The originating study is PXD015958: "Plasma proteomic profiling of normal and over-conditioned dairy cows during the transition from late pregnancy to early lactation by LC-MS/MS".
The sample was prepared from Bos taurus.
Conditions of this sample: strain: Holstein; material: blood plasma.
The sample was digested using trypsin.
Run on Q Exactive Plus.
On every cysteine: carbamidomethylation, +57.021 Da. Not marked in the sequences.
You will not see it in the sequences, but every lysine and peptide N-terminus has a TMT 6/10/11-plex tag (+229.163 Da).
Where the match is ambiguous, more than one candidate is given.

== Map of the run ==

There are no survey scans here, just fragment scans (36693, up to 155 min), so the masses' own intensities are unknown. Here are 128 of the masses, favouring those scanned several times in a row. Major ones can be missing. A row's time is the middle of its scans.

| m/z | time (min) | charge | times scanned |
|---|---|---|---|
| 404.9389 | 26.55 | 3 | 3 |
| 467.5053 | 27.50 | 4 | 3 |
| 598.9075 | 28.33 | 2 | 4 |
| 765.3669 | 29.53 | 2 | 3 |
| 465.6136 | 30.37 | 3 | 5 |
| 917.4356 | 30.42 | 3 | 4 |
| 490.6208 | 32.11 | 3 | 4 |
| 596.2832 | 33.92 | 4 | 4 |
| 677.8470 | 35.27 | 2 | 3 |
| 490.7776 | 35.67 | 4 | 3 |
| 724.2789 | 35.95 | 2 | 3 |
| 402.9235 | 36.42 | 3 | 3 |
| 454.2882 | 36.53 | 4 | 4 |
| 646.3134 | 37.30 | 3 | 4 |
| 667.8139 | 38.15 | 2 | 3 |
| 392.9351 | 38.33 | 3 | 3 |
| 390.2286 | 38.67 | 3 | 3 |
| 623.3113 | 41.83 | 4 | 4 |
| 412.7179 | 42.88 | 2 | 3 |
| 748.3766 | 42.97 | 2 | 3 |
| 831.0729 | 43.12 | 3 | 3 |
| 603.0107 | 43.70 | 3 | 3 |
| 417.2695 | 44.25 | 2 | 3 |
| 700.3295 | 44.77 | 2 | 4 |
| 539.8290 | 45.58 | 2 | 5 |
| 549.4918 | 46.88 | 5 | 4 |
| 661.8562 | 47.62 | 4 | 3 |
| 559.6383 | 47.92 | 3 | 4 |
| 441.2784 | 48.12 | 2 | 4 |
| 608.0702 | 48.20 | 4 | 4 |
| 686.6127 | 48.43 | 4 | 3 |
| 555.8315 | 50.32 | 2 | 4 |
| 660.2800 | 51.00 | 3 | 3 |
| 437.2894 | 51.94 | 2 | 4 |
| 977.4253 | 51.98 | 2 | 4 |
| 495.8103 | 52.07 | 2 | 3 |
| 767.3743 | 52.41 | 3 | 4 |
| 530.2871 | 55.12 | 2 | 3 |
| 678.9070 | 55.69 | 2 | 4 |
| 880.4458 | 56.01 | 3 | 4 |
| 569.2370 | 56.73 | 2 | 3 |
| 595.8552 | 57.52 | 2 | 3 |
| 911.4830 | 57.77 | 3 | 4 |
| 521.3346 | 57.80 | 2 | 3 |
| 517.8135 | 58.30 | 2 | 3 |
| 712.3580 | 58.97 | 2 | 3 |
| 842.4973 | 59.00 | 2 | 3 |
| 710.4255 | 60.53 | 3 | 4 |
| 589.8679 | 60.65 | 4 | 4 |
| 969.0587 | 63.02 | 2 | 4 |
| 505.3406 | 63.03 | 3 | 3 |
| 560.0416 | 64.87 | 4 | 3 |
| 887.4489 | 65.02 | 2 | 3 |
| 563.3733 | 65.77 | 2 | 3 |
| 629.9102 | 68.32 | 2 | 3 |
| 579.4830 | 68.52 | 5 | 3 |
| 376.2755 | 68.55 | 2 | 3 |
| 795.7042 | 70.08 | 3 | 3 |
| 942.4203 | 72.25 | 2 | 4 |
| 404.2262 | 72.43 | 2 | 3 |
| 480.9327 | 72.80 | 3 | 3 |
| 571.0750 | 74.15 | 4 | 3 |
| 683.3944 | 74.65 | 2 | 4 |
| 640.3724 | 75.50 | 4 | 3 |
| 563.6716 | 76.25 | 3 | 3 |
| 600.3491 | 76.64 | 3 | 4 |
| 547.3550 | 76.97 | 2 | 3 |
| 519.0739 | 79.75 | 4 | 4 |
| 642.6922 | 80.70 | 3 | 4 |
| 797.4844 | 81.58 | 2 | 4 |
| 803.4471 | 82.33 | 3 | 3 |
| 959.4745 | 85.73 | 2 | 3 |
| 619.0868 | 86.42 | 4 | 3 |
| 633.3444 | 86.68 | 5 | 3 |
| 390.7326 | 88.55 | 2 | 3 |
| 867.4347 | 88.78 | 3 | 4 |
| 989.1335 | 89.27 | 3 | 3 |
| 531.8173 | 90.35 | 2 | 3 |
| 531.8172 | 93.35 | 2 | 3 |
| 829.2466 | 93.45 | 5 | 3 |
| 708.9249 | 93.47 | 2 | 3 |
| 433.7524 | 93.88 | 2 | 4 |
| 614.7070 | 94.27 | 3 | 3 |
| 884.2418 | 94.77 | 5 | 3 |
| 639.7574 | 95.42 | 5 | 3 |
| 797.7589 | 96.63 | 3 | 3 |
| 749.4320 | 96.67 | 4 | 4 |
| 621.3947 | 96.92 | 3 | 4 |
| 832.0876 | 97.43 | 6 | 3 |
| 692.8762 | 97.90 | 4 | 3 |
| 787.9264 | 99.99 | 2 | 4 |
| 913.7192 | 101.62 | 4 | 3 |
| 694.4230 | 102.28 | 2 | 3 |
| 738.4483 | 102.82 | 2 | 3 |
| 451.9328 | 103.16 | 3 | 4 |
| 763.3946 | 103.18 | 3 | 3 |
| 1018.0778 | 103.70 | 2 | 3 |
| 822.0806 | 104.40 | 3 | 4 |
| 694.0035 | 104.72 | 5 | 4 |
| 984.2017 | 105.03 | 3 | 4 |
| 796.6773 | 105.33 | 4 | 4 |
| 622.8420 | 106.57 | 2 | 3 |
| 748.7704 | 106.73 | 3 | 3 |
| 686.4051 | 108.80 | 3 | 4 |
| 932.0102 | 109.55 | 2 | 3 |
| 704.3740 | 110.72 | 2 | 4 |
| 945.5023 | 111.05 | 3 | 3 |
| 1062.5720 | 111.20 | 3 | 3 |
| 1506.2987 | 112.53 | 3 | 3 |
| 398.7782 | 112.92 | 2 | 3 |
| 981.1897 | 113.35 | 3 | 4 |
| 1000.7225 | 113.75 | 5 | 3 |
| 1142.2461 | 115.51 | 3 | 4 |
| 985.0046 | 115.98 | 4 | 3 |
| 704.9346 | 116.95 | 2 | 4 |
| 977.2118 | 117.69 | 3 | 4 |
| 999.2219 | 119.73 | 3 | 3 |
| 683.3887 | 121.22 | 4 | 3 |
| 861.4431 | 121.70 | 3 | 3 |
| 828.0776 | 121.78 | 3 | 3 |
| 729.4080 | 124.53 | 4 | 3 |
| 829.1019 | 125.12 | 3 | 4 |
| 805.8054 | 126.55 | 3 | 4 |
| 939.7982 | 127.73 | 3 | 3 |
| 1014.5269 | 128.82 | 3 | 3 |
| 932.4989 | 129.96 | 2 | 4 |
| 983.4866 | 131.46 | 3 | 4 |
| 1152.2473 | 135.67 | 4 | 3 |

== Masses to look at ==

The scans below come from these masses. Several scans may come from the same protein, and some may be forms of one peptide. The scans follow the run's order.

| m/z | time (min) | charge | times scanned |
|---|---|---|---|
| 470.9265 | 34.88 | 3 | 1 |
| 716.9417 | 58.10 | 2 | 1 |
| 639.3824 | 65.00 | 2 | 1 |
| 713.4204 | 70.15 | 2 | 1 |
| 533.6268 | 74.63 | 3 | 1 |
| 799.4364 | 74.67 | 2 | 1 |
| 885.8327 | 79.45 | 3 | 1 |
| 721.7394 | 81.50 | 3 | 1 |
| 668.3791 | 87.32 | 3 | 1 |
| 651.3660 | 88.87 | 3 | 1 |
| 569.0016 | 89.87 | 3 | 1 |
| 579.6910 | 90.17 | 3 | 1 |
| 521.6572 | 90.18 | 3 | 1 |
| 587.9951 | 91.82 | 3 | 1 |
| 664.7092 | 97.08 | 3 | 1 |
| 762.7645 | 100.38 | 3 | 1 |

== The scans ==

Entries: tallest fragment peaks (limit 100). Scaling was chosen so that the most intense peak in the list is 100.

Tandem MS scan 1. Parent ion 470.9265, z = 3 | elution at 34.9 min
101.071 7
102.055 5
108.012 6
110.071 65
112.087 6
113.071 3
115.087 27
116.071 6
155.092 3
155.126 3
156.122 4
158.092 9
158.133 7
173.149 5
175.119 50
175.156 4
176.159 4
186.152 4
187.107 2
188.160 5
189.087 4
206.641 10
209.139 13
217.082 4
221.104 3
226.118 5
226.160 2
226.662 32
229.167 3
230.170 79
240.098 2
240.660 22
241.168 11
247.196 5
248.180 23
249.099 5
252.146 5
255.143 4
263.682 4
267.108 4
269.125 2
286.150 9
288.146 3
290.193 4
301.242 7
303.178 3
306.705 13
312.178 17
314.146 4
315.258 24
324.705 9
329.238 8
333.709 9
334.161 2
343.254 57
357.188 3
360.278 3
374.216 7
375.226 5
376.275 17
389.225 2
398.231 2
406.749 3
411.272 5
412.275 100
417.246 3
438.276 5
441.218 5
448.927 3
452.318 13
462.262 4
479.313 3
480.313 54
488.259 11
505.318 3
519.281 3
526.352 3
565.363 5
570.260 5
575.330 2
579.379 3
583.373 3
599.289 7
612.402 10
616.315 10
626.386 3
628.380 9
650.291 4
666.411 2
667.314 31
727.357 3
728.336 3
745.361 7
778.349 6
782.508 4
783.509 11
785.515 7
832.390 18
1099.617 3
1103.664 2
Peptide call: LHVSEQNAQR
Confidence: 99%
Other contenders: n/a
Source protein: Apolipoprotein B (APOB, E1BNR0)
What each peak is:
m/z 175.12: y1
m/z 303.18: y2
m/z 374.22: y3
m/z 488.26: y4
m/z 616.32: y5
m/z 745.36: y6
m/z 832.39: y7
m/z 343.25: b1
m/z 480.31: b2
m/z 240.66: b2 2+
m/z 579.38: b3
m/z 290.19: b3 2+
m/z 666.41: b4
m/z 333.71: b4 2+
m/z 398.23: b5 2+
m/z 462.26: b6 2+
m/z 519.28: b7 2+
m/z 158.09: y1-NH3
m/z 286.15: y2-NH3
m/z 357.19: y3-NH3
m/z 599.29: y5-NH3
m/z 728.34: y6-NH3
m/z 324.71: b4-H2O 2+
m/z 389.23: b5-H2O 2+
m/z 315.26: a1
m/z 452.32: a2
m/z 314.15: internal-QNA
m/z 101.07: imm Q
m/z 102.06: imm E
m/z 110.07: imm H
m/z 112.09: imm R-NH3
m/z 230.17: tag ion

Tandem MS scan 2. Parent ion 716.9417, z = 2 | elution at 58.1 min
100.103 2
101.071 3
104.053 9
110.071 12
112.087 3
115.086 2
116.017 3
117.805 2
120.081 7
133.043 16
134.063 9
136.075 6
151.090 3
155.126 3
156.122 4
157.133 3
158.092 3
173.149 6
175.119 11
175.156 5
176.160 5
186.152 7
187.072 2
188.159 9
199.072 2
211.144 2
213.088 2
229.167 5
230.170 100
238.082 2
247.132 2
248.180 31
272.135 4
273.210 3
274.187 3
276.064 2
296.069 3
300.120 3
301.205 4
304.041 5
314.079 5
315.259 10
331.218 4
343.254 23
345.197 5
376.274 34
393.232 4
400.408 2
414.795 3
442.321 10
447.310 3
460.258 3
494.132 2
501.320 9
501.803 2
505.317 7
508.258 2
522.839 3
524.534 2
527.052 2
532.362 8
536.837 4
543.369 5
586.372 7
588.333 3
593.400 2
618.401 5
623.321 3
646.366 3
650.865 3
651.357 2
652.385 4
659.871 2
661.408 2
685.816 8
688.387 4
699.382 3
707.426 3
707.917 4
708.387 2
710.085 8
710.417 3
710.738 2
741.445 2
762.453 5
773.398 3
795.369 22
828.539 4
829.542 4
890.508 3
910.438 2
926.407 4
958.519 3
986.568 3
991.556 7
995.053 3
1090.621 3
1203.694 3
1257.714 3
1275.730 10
Peptide call: LVTQTEGVK
Confidence: 99%
Other contenders: n/a
Source protein: Apolipoprotein B (APOB, E1BNR0)
What each peak is:
m/z 376.27: y1
m/z 532.36: y3
m/z 661.41: y4
m/z 762.45: y5
m/z 890.51: y6
m/z 991.56: y7
m/z 1090.62: y8
m/z 343.25: b1
m/z 442.32: b2
m/z 543.37: b3
m/z 315.26: a1
m/z 101.07: imm Q
m/z 230.17: tag ion

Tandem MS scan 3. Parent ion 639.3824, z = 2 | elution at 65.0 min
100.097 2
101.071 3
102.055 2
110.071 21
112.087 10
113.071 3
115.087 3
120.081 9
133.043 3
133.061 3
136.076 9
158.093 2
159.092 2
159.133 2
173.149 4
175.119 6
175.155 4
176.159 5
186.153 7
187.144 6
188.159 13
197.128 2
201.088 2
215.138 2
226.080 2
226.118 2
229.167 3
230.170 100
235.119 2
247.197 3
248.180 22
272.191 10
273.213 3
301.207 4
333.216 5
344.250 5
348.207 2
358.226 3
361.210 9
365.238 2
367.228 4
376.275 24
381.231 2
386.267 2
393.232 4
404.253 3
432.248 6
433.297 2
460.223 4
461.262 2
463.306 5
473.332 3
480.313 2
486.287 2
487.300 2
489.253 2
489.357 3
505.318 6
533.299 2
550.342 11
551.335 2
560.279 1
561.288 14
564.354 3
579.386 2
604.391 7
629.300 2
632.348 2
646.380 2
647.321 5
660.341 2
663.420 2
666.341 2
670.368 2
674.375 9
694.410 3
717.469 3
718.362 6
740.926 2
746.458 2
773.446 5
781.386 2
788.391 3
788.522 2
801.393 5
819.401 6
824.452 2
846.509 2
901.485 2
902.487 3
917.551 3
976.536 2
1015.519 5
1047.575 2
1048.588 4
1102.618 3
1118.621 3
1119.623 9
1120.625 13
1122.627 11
Peptide call: MAEIVEK
Confidence: 99%
Other contenders: n/a
Source protein: Apolipoprotein B (APOB, E1BNR0)
What each peak is:
m/z 376.28: y1
m/z 505.32: y2
m/z 604.39: y3
m/z 717.47: y4
m/z 846.51: y5
m/z 917.55: y6
m/z 361.21: b1
m/z 432.25: b2
m/z 561.29: b3
m/z 674.38: b4
m/z 773.45: b5
m/z 902.49: b6
m/z 333.22: a1
m/z 404.25: a2
m/z 533.30: a3
m/z 646.38: a4
m/z 102.06: imm E
m/z 230.17: tag ion

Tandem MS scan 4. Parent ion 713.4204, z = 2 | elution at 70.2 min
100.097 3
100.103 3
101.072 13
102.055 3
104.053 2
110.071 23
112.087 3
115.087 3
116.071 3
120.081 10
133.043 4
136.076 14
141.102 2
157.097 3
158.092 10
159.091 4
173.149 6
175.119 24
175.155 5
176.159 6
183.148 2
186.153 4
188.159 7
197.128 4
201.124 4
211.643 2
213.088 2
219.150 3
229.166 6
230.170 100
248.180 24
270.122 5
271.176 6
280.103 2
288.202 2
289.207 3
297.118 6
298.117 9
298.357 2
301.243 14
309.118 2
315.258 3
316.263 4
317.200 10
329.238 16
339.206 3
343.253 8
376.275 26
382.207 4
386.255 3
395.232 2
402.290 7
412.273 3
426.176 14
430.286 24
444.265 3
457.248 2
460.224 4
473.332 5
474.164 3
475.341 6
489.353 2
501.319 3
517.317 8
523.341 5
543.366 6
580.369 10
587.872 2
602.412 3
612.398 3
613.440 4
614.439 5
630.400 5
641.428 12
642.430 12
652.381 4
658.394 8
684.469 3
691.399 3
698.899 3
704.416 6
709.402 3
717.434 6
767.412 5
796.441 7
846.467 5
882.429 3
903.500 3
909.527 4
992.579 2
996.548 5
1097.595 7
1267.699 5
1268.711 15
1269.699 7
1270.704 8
Peptide call: VTSLSEGFK
Confidence: 99%
Other contenders: n/a
Source protein: Apolipoprotein B (APOB, E1BNR0)
What each peak is:
m/z 376.28: y1
m/z 523.34: y2
m/z 580.37: y3
m/z 709.40: y4
m/z 796.44: y5
m/z 909.53: y6
m/z 996.55: y7
m/z 1097.60: y8
m/z 329.24: b1
m/z 430.29: b2
m/z 517.32: b3
m/z 630.40: b4
m/z 717.43: b5
m/z 846.47: b6
m/z 903.50: b7
m/z 691.40: y4-H2O
m/z 412.27: b2-H2O
m/z 612.40: b4-H2O
m/z 301.24: a1
m/z 402.29: a2
m/z 704.42: parent-H2O 2+
m/z 102.06: imm E
m/z 120.08: imm F
m/z 230.17: tag ion

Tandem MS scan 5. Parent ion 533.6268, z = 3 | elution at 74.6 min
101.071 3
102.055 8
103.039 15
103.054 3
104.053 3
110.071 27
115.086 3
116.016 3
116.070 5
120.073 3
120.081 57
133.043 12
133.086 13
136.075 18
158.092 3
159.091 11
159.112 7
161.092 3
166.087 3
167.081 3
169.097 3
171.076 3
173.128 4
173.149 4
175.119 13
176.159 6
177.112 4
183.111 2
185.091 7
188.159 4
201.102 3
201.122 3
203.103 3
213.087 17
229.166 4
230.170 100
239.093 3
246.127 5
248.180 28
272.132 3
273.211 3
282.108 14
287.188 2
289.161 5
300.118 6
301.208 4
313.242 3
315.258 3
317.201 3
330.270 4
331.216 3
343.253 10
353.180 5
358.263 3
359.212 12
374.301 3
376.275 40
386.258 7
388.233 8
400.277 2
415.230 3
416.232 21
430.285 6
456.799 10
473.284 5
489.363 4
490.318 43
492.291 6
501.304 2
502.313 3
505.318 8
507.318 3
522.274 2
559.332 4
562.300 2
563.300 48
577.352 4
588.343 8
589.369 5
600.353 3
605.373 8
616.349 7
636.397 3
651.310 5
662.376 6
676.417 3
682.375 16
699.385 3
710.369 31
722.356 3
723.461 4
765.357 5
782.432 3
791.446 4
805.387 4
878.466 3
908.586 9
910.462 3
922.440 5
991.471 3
Peptide call: EGFFPDSVNK with an M+1 precursor
Confidence: 99%
Other contenders: n/a
Source protein: Apolipoprotein B (APOB, E1BNR0)
What each peak is:
m/z 376.28: y1
m/z 490.32: y2
m/z 676.42: y4
m/z 791.45: y5
m/z 359.21: b1
m/z 416.23: b2
m/z 563.30: b3
m/z 710.37: b4
m/z 922.44: b6
m/z 358.26: y1-H2O
m/z 991.47: b7-H2O
m/z 331.22: a1
m/z 682.38: a4
m/z 282.11: internal-PDS-H2O
m/z 300.12: internal-PDS
m/z 102.06: imm E
m/z 120.08: imm F
m/z 230.17: tag ion

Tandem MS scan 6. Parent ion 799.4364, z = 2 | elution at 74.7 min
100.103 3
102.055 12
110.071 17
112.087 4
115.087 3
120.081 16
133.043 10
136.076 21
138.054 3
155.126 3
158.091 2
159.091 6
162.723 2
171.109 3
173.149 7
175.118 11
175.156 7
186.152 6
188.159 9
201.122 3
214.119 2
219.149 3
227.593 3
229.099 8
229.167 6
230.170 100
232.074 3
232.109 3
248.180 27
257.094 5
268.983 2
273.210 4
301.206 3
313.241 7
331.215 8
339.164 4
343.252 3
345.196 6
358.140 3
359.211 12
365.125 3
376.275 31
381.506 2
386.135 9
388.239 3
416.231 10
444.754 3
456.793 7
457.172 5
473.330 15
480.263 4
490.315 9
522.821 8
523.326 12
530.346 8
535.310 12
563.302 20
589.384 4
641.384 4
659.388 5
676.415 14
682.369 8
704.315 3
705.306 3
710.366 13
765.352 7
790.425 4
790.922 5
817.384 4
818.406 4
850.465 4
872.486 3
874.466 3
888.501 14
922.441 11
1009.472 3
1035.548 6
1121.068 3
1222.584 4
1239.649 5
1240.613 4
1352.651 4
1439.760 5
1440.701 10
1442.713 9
Peptide call: EGFFPDSVNK
Confidence: 99%
Other contenders: n/a
Source protein: Apolipoprotein B (APOB, E1BNR0)
What each peak is:
m/z 376.28: y1
m/z 490.32: y2
m/z 589.38: y3
m/z 676.42: y4
m/z 888.50: y6
m/z 444.75: y6 2+
m/z 1035.55: y7
m/z 1239.65: y9
m/z 359.21: b1
m/z 416.23: b2
m/z 563.30: b3
m/z 710.37: b4
m/z 922.44: b6
m/z 1009.47: b7
m/z 1222.58: b9
m/z 659.39: y4-NH3
m/z 331.22: a1
m/z 388.24: a2
m/z 535.31: a3
m/z 682.37: a4
m/z 790.43: parent-H2O 2+
m/z 790.92: parent-NH3 2+
m/z 102.06: imm E
m/z 120.08: imm F
m/z 230.17: tag ion

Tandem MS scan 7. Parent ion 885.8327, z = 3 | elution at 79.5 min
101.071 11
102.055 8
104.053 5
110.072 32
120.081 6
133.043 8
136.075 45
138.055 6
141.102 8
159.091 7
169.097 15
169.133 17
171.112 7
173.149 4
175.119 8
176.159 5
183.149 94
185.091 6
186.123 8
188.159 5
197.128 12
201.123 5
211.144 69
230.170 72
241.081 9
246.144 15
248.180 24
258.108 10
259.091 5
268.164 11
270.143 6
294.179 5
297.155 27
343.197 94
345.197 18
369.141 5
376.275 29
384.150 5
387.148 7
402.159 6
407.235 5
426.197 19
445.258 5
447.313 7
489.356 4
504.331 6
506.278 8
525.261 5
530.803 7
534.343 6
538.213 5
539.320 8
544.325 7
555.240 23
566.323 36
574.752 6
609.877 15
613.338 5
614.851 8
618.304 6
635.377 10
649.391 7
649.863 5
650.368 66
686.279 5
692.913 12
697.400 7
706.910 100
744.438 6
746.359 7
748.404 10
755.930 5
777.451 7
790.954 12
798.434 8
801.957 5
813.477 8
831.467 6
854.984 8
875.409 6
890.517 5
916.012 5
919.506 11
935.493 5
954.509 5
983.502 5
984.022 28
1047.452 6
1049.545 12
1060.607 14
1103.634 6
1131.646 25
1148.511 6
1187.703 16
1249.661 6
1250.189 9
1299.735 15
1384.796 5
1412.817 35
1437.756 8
Peptide call: FELELKPTGEVEQYSAK
Confidence: 90%
Other contenders: n/a
Source protein: Apolipoprotein B (APOB, E1BNR0)
What each peak is:
m/z 376.28: y1
m/z 447.31: y2
m/z 534.34: y3
m/z 697.40: y4
m/z 954.51: y6
m/z 506.28: b2
m/z 748.40: b4
m/z 609.88: b6 2+
m/z 801.96: b10 2+
m/z 916.01: b12 2+
m/z 649.39: b7-H2O 2+
m/z 101.07: imm Q
m/z 102.06: imm E
m/z 120.08: imm F
m/z 136.08: imm Y
m/z 230.17: tag ion

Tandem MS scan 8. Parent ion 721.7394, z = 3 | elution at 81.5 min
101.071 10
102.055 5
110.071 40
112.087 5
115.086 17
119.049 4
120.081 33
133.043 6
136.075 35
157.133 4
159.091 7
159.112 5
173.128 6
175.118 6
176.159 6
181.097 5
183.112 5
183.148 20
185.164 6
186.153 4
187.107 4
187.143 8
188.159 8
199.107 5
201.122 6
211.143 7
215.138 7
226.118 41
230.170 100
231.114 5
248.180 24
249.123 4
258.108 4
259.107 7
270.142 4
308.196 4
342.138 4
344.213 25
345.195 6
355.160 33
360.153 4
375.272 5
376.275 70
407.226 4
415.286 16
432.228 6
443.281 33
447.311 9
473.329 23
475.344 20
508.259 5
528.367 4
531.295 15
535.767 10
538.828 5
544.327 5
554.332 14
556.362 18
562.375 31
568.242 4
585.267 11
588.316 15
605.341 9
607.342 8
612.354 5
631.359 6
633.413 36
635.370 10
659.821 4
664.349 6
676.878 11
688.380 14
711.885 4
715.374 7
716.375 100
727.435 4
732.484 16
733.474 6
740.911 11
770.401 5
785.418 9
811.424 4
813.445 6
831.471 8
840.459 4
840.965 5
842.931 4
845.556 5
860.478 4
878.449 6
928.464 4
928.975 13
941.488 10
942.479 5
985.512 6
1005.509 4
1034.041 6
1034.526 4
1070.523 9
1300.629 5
Peptide call: DSVGQPQEFTLVASVK
Confidence: 99%
Other contenders: n/a
Source protein: Apolipoprotein B (APOB, E1BNR0)
What each peak is:
m/z 376.28: y1
m/z 475.34: y2
m/z 562.38: y3
m/z 633.41: y4
m/z 732.48: y5
m/z 845.56: y6
m/z 345.20: b1
m/z 432.23: b2
m/z 531.30: b3
m/z 588.32: b4
m/z 716.38: b5
m/z 941.49: b7
m/z 1070.52: b8
m/z 538.83: y8-NH3 2+
m/z 1300.63: b10-H2O
m/z 688.38: a5
m/z 355.16: internal-PQE
m/z 101.07: imm Q
m/z 102.06: imm E
m/z 120.08: imm F
m/z 230.17: tag ion

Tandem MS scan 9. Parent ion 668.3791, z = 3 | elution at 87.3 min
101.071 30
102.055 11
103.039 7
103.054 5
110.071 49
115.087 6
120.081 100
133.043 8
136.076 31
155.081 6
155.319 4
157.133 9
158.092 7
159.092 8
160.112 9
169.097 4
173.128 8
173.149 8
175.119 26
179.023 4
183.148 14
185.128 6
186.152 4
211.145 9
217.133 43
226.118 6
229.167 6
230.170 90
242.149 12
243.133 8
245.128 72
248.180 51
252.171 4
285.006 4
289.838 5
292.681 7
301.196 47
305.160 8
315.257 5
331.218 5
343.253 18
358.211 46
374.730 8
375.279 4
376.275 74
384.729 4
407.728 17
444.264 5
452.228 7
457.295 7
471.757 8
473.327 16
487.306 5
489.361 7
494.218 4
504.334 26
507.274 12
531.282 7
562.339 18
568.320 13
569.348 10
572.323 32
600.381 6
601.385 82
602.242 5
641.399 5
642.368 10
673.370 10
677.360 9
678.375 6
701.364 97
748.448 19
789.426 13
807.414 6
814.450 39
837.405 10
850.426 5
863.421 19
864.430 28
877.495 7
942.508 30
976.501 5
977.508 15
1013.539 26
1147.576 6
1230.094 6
Peptide call: INDEIQALEFPQK
Confidence: 99%
Other contenders: n/a
Source protein: Apolipoprotein B (APOB, E1BNR0)
What each peak is:
m/z 376.28: y1
m/z 504.33: y2
m/z 601.39: y3
m/z 301.20: y3 2+
m/z 748.45: y4
m/z 374.73: y4 2+
m/z 877.50: y5
m/z 343.25: b1
m/z 457.30: b2
m/z 572.32: b3
m/z 701.36: b4
m/z 814.45: b5
m/z 942.51: b6
m/z 1013.54: b7
m/z 487.31: y2-NH3
m/z 292.68: y3-NH3 2+
m/z 315.26: a1
m/z 673.37: a4
m/z 157.13: internal-AL-CO
m/z 185.13: internal-AL
m/z 217.13: internal-FP-CO
m/z 226.12: internal-PQ
m/z 242.15: internal-IQ
m/z 243.13: internal-EI
m/z 245.13: internal-FP
m/z 101.07: imm Q
m/z 102.06: imm E
m/z 120.08: imm F
m/z 230.17: tag ion

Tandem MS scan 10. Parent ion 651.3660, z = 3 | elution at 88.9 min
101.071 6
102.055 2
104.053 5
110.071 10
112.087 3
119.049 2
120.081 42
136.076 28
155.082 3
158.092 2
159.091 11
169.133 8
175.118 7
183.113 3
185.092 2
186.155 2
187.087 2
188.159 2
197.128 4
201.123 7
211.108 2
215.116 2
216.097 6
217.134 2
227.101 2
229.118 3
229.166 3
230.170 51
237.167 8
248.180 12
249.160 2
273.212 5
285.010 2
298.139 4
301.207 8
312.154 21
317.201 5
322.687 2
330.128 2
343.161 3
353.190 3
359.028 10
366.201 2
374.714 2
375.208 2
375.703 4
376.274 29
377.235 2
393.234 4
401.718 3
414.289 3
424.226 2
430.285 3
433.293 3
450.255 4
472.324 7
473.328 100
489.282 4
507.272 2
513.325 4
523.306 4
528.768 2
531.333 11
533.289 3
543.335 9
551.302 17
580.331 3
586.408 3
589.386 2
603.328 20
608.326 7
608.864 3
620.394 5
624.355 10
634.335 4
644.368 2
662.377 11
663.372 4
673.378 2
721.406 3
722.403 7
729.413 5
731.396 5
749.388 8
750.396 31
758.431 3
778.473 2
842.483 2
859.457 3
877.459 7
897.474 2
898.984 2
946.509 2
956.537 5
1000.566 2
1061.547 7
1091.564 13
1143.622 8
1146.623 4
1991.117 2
Peptide call: ATSNFPVDLSAFPK
Confidence: 99%
Other contenders: n/a
Source protein: Apolipoprotein B (APOB, E1BNR0)
What each peak is:
m/z 376.27: y1
m/z 473.33: y2
m/z 237.17: y2 2+
m/z 620.39: y3
m/z 551.30: y13 3+
m/z 301.21: b1
m/z 489.28: b3
m/z 603.33: b4
m/z 750.40: b5
m/z 946.51: b7
m/z 1061.55: b8
m/z 273.21: a1
m/z 722.40: a5
m/z 312.15: internal-PVD
m/z 120.08: imm F
m/z 230.17: tag ion

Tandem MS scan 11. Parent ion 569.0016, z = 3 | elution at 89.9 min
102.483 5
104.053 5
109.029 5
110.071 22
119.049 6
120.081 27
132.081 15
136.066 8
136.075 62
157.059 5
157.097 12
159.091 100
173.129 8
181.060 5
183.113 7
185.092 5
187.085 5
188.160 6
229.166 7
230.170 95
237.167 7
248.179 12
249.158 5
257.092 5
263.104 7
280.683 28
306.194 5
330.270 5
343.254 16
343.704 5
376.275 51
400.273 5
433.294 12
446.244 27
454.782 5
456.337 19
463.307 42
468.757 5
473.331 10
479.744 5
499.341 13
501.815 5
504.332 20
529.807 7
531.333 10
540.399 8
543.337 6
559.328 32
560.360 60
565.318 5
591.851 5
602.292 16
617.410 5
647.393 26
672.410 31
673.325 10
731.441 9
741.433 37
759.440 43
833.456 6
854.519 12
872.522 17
Peptide call: SEILSLWSPSK
Confidence: 99%
Other contenders: n/a
Source protein: Apolipoprotein B (APOB, E1BNR0)
What each peak is:
m/z 376.28: y1
m/z 463.31: y2
m/z 560.36: y3
m/z 280.68: y3 2+
m/z 647.39: y4
m/z 446.24: b2
m/z 559.33: b3
m/z 672.41: b4
m/z 759.44: b5
m/z 872.52: b6
m/z 543.34: y3-NH3
m/z 565.32: y8-NH3 2+
m/z 741.43: b5-H2O
m/z 854.52: b6-H2O
m/z 531.33: a3
m/z 157.10: internal-SP-CO
m/z 185.09: internal-SP
m/z 159.09: imm W
m/z 230.17: tag ion

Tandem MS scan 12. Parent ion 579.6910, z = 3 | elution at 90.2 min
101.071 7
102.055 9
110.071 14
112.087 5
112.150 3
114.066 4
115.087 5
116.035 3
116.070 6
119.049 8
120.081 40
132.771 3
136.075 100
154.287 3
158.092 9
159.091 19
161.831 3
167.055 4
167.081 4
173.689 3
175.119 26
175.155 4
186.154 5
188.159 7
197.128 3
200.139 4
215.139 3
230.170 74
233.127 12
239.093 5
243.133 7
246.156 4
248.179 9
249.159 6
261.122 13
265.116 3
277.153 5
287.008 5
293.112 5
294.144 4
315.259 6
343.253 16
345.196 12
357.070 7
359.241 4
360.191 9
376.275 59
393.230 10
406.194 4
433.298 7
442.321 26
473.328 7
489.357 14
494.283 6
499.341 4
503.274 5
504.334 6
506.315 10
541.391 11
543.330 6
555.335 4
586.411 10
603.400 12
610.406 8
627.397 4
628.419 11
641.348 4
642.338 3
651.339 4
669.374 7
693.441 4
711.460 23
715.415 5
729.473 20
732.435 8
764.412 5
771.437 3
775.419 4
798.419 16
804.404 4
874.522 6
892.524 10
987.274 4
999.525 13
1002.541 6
Peptide call: IVVSTYLENLK
Confidence: 99%
Other contenders: n/a
Source protein: Apolipoprotein B (APOB, E1BNR0)
What each peak is:
m/z 376.28: y1
m/z 489.36: y2
m/z 603.40: y3
m/z 732.44: y4
m/z 343.25: b1
m/z 442.32: b2
m/z 541.39: b3
m/z 628.42: b4
m/z 729.47: b5
m/z 892.52: b6
m/z 715.42: y4-NH3
m/z 610.41: b4-H2O
m/z 711.46: b5-H2O
m/z 874.52: b6-H2O
m/z 315.26: a1
m/z 406.19: internal-YLE
m/z 102.06: imm E
m/z 136.08: imm Y
m/z 230.17: tag ion

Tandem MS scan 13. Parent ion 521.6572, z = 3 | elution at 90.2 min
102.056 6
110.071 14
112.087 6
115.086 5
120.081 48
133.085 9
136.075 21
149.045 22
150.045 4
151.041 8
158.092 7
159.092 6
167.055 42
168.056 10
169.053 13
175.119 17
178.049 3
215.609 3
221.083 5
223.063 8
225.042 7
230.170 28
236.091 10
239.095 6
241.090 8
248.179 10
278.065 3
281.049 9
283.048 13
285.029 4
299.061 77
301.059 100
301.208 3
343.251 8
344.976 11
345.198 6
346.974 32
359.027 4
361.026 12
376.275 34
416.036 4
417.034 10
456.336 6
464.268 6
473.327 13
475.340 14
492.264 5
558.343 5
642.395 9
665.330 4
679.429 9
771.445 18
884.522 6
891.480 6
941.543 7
Peptide call: ILGEELGFVK
Confidence: 99%
Other contenders: n/a
Source protein: Apolipoprotein B (APOB, E1BNR0)
What each peak is:
m/z 376.28: y1
m/z 475.34: y2
m/z 679.43: y4
m/z 343.25: b1
m/z 456.34: b2
m/z 642.40: b4
m/z 771.45: b5
m/z 884.52: b6
m/z 941.54: b7
m/z 102.06: imm E
m/z 120.08: imm F
m/z 230.17: tag ion

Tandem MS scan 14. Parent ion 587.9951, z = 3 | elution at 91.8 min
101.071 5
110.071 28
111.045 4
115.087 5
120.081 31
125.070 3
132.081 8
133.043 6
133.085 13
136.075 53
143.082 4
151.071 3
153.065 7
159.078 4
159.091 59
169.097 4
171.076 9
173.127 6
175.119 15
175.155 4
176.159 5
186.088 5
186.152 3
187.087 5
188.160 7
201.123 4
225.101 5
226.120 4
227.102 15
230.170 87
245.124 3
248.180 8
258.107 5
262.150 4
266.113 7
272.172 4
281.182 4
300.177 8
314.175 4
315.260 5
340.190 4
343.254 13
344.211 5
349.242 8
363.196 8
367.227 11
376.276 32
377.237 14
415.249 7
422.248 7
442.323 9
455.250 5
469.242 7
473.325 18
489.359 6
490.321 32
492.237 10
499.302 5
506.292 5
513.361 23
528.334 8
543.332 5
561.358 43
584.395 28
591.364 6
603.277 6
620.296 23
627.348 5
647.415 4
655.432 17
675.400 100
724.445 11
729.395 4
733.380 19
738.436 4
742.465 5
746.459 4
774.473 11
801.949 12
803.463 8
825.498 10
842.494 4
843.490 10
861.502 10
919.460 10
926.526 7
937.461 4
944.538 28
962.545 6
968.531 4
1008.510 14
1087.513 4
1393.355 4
Peptide call: LVAAASTWLQETSR
Confidence: 99%
Other contenders: n/a
Source protein: Apolipoprotein B (APOB, E1BNR0)
What each peak is:
m/z 175.12: y1
m/z 262.15: y2
m/z 363.20: y3
m/z 492.24: y4
m/z 620.30: y5
m/z 733.38: y6
m/z 919.46: y7
m/z 343.25: b1
m/z 442.32: b2
m/z 513.36: b3
m/z 584.40: b4
m/z 655.43: b5
m/z 742.47: b6
m/z 245.12: y2-NH3
m/z 603.28: y5-NH3
m/z 724.45: b6-H2O
m/z 825.50: b7-H2O
m/z 315.26: a1
m/z 101.07: imm Q
m/z 159.09: imm W
m/z 230.17: tag ion

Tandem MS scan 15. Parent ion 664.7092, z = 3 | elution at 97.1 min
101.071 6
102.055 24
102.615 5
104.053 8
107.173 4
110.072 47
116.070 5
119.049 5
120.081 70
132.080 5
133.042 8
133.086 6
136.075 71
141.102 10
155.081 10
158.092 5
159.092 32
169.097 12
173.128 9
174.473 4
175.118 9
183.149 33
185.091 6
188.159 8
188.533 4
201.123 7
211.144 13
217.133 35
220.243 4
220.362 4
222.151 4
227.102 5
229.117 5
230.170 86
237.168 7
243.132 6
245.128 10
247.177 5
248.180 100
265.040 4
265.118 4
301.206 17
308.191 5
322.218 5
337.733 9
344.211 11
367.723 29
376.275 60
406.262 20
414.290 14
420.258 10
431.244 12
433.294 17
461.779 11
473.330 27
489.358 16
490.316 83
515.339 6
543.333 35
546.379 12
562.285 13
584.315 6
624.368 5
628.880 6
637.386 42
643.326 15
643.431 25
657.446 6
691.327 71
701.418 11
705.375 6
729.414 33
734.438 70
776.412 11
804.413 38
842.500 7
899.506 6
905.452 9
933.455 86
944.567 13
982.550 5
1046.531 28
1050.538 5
Peptide call: NSMEIEIPLPFGGK with an M+2 precursor
Confidence: 99%
Other contenders: n/a
Source protein: Apolipoprotein B (APOB, E1BNR0)
What each peak is:
m/z 376.28: y1
m/z 433.29: y2
m/z 490.32: y3
m/z 637.39: y4
m/z 734.44: y5
m/z 367.72: y5 2+
m/z 944.57: y7
m/z 344.21: b1
m/z 431.24: b2
m/z 562.29: b3
m/z 691.33: b4
m/z 804.41: b5
m/z 933.46: b6
m/z 1046.53: b7
m/z 776.41: a5
m/z 905.45: a6
m/z 183.15: internal-IP-CO
m/z 211.14: internal-IP
m/z 217.13: internal-PF-CO
m/z 243.13: internal-EI
m/z 245.13: internal-PF
m/z 102.06: imm E
m/z 104.05: imm M
m/z 120.08: imm F
m/z 230.17: tag ion

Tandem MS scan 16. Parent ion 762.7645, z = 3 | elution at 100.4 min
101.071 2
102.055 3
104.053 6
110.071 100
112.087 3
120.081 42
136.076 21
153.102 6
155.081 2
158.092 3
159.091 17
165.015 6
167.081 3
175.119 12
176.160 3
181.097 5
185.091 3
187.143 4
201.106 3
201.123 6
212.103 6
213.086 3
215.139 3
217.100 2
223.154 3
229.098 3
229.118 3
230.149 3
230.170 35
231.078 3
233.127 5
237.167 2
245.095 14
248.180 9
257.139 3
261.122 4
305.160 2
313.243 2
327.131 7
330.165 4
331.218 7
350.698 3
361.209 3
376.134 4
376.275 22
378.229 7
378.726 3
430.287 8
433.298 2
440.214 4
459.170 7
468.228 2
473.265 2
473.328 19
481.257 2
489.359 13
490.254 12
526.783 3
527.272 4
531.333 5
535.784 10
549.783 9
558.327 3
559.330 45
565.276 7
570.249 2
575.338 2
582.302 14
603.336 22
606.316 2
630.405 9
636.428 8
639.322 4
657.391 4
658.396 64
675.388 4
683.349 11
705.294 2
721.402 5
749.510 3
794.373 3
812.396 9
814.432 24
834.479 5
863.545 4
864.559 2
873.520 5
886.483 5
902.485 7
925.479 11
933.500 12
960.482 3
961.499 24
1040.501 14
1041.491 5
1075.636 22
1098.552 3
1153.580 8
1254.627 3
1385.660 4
Peptide call: MELPNFHIPDNLFLK
Confidence: 99%
Other contenders: n/a
Source protein: Apolipoprotein B (APOB, E1BNR0)
What each peak is:
m/z 376.28: y1
m/z 489.36: y2
m/z 636.43: y3
m/z 749.51: y4
m/z 863.55: y5
m/z 1075.64: y7
m/z 361.21: b1
m/z 490.25: b2
m/z 603.34: b3
m/z 814.43: b5
m/z 961.50: b6
m/z 1098.55: b7
m/z 549.78: b7 2+
m/z 606.32: b8 2+
m/z 575.34: a3
m/z 933.50: a6
m/z 327.13: internal-PDN
m/z 440.21: internal-IPDN
m/z 102.06: imm E
m/z 104.05: imm M
m/z 110.07: imm H
m/z 120.08: imm F
m/z 230.17: tag ion
Probably co-isolated: TVEVPMM(ox)TLDLETPYFR, charge 3, m/z 763.06; its peaks: y1 175.12, b2 430.29, b3 559.33, y4 582.30, b4 658.40, y5 683.35, y6 812.40, b6 886.48, y7 925.48, y8 1040.50, y9 1153.58, y10 1254.63

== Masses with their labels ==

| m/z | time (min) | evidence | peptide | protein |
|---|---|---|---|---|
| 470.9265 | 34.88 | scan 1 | LHVSEQNAQR | APOB |
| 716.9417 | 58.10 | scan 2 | LVTQTEGVK | APOB |
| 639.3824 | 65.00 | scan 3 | MAEIVEK | APOB |
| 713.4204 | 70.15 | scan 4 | VTSLSEGFK | APOB |
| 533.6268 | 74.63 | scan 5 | EGFFPDSVNK with an M+1 precursor | APOB |
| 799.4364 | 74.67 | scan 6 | EGFFPDSVNK | APOB |
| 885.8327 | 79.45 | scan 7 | FELELKPTGEVEQYSAK | APOB |
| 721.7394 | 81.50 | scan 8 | DSVGQPQEFTLVASVK | APOB |
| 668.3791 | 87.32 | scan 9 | INDEIQALEFPQK | APOB |
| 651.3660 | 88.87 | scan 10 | ATSNFPVDLSAFPK | APOB |
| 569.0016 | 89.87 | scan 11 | SEILSLWSPSK | APOB |
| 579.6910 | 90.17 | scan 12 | IVVSTYLENLK | APOB |
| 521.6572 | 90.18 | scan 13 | ILGEELGFVK | APOB |
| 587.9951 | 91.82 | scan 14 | LVAAASTWLQETSR | APOB |
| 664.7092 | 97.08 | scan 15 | NSMEIEIPLPFGGK with an M+2 precursor | APOB |
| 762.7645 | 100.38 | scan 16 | MELPNFHIPDNLFLK | APOB |

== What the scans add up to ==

- Scans 1, 2, 3, 4, 5, 6, 7, 8, 9, 10, 11, 12, 13, 14, 15 and 16: 15 peptides of Apolipoprotein B (APOB, E1BNR0). These scans cover residues 332-341, 705-714, 776-785, 998-1014, 1032-1040, 1132-1142, 1186-1199, 1227-1240, 1263-1277, 1289-1302, 2041-2056, 2312-2320, 2377-2383, 2441-2453 and 2466-2476 of its 4567 residues.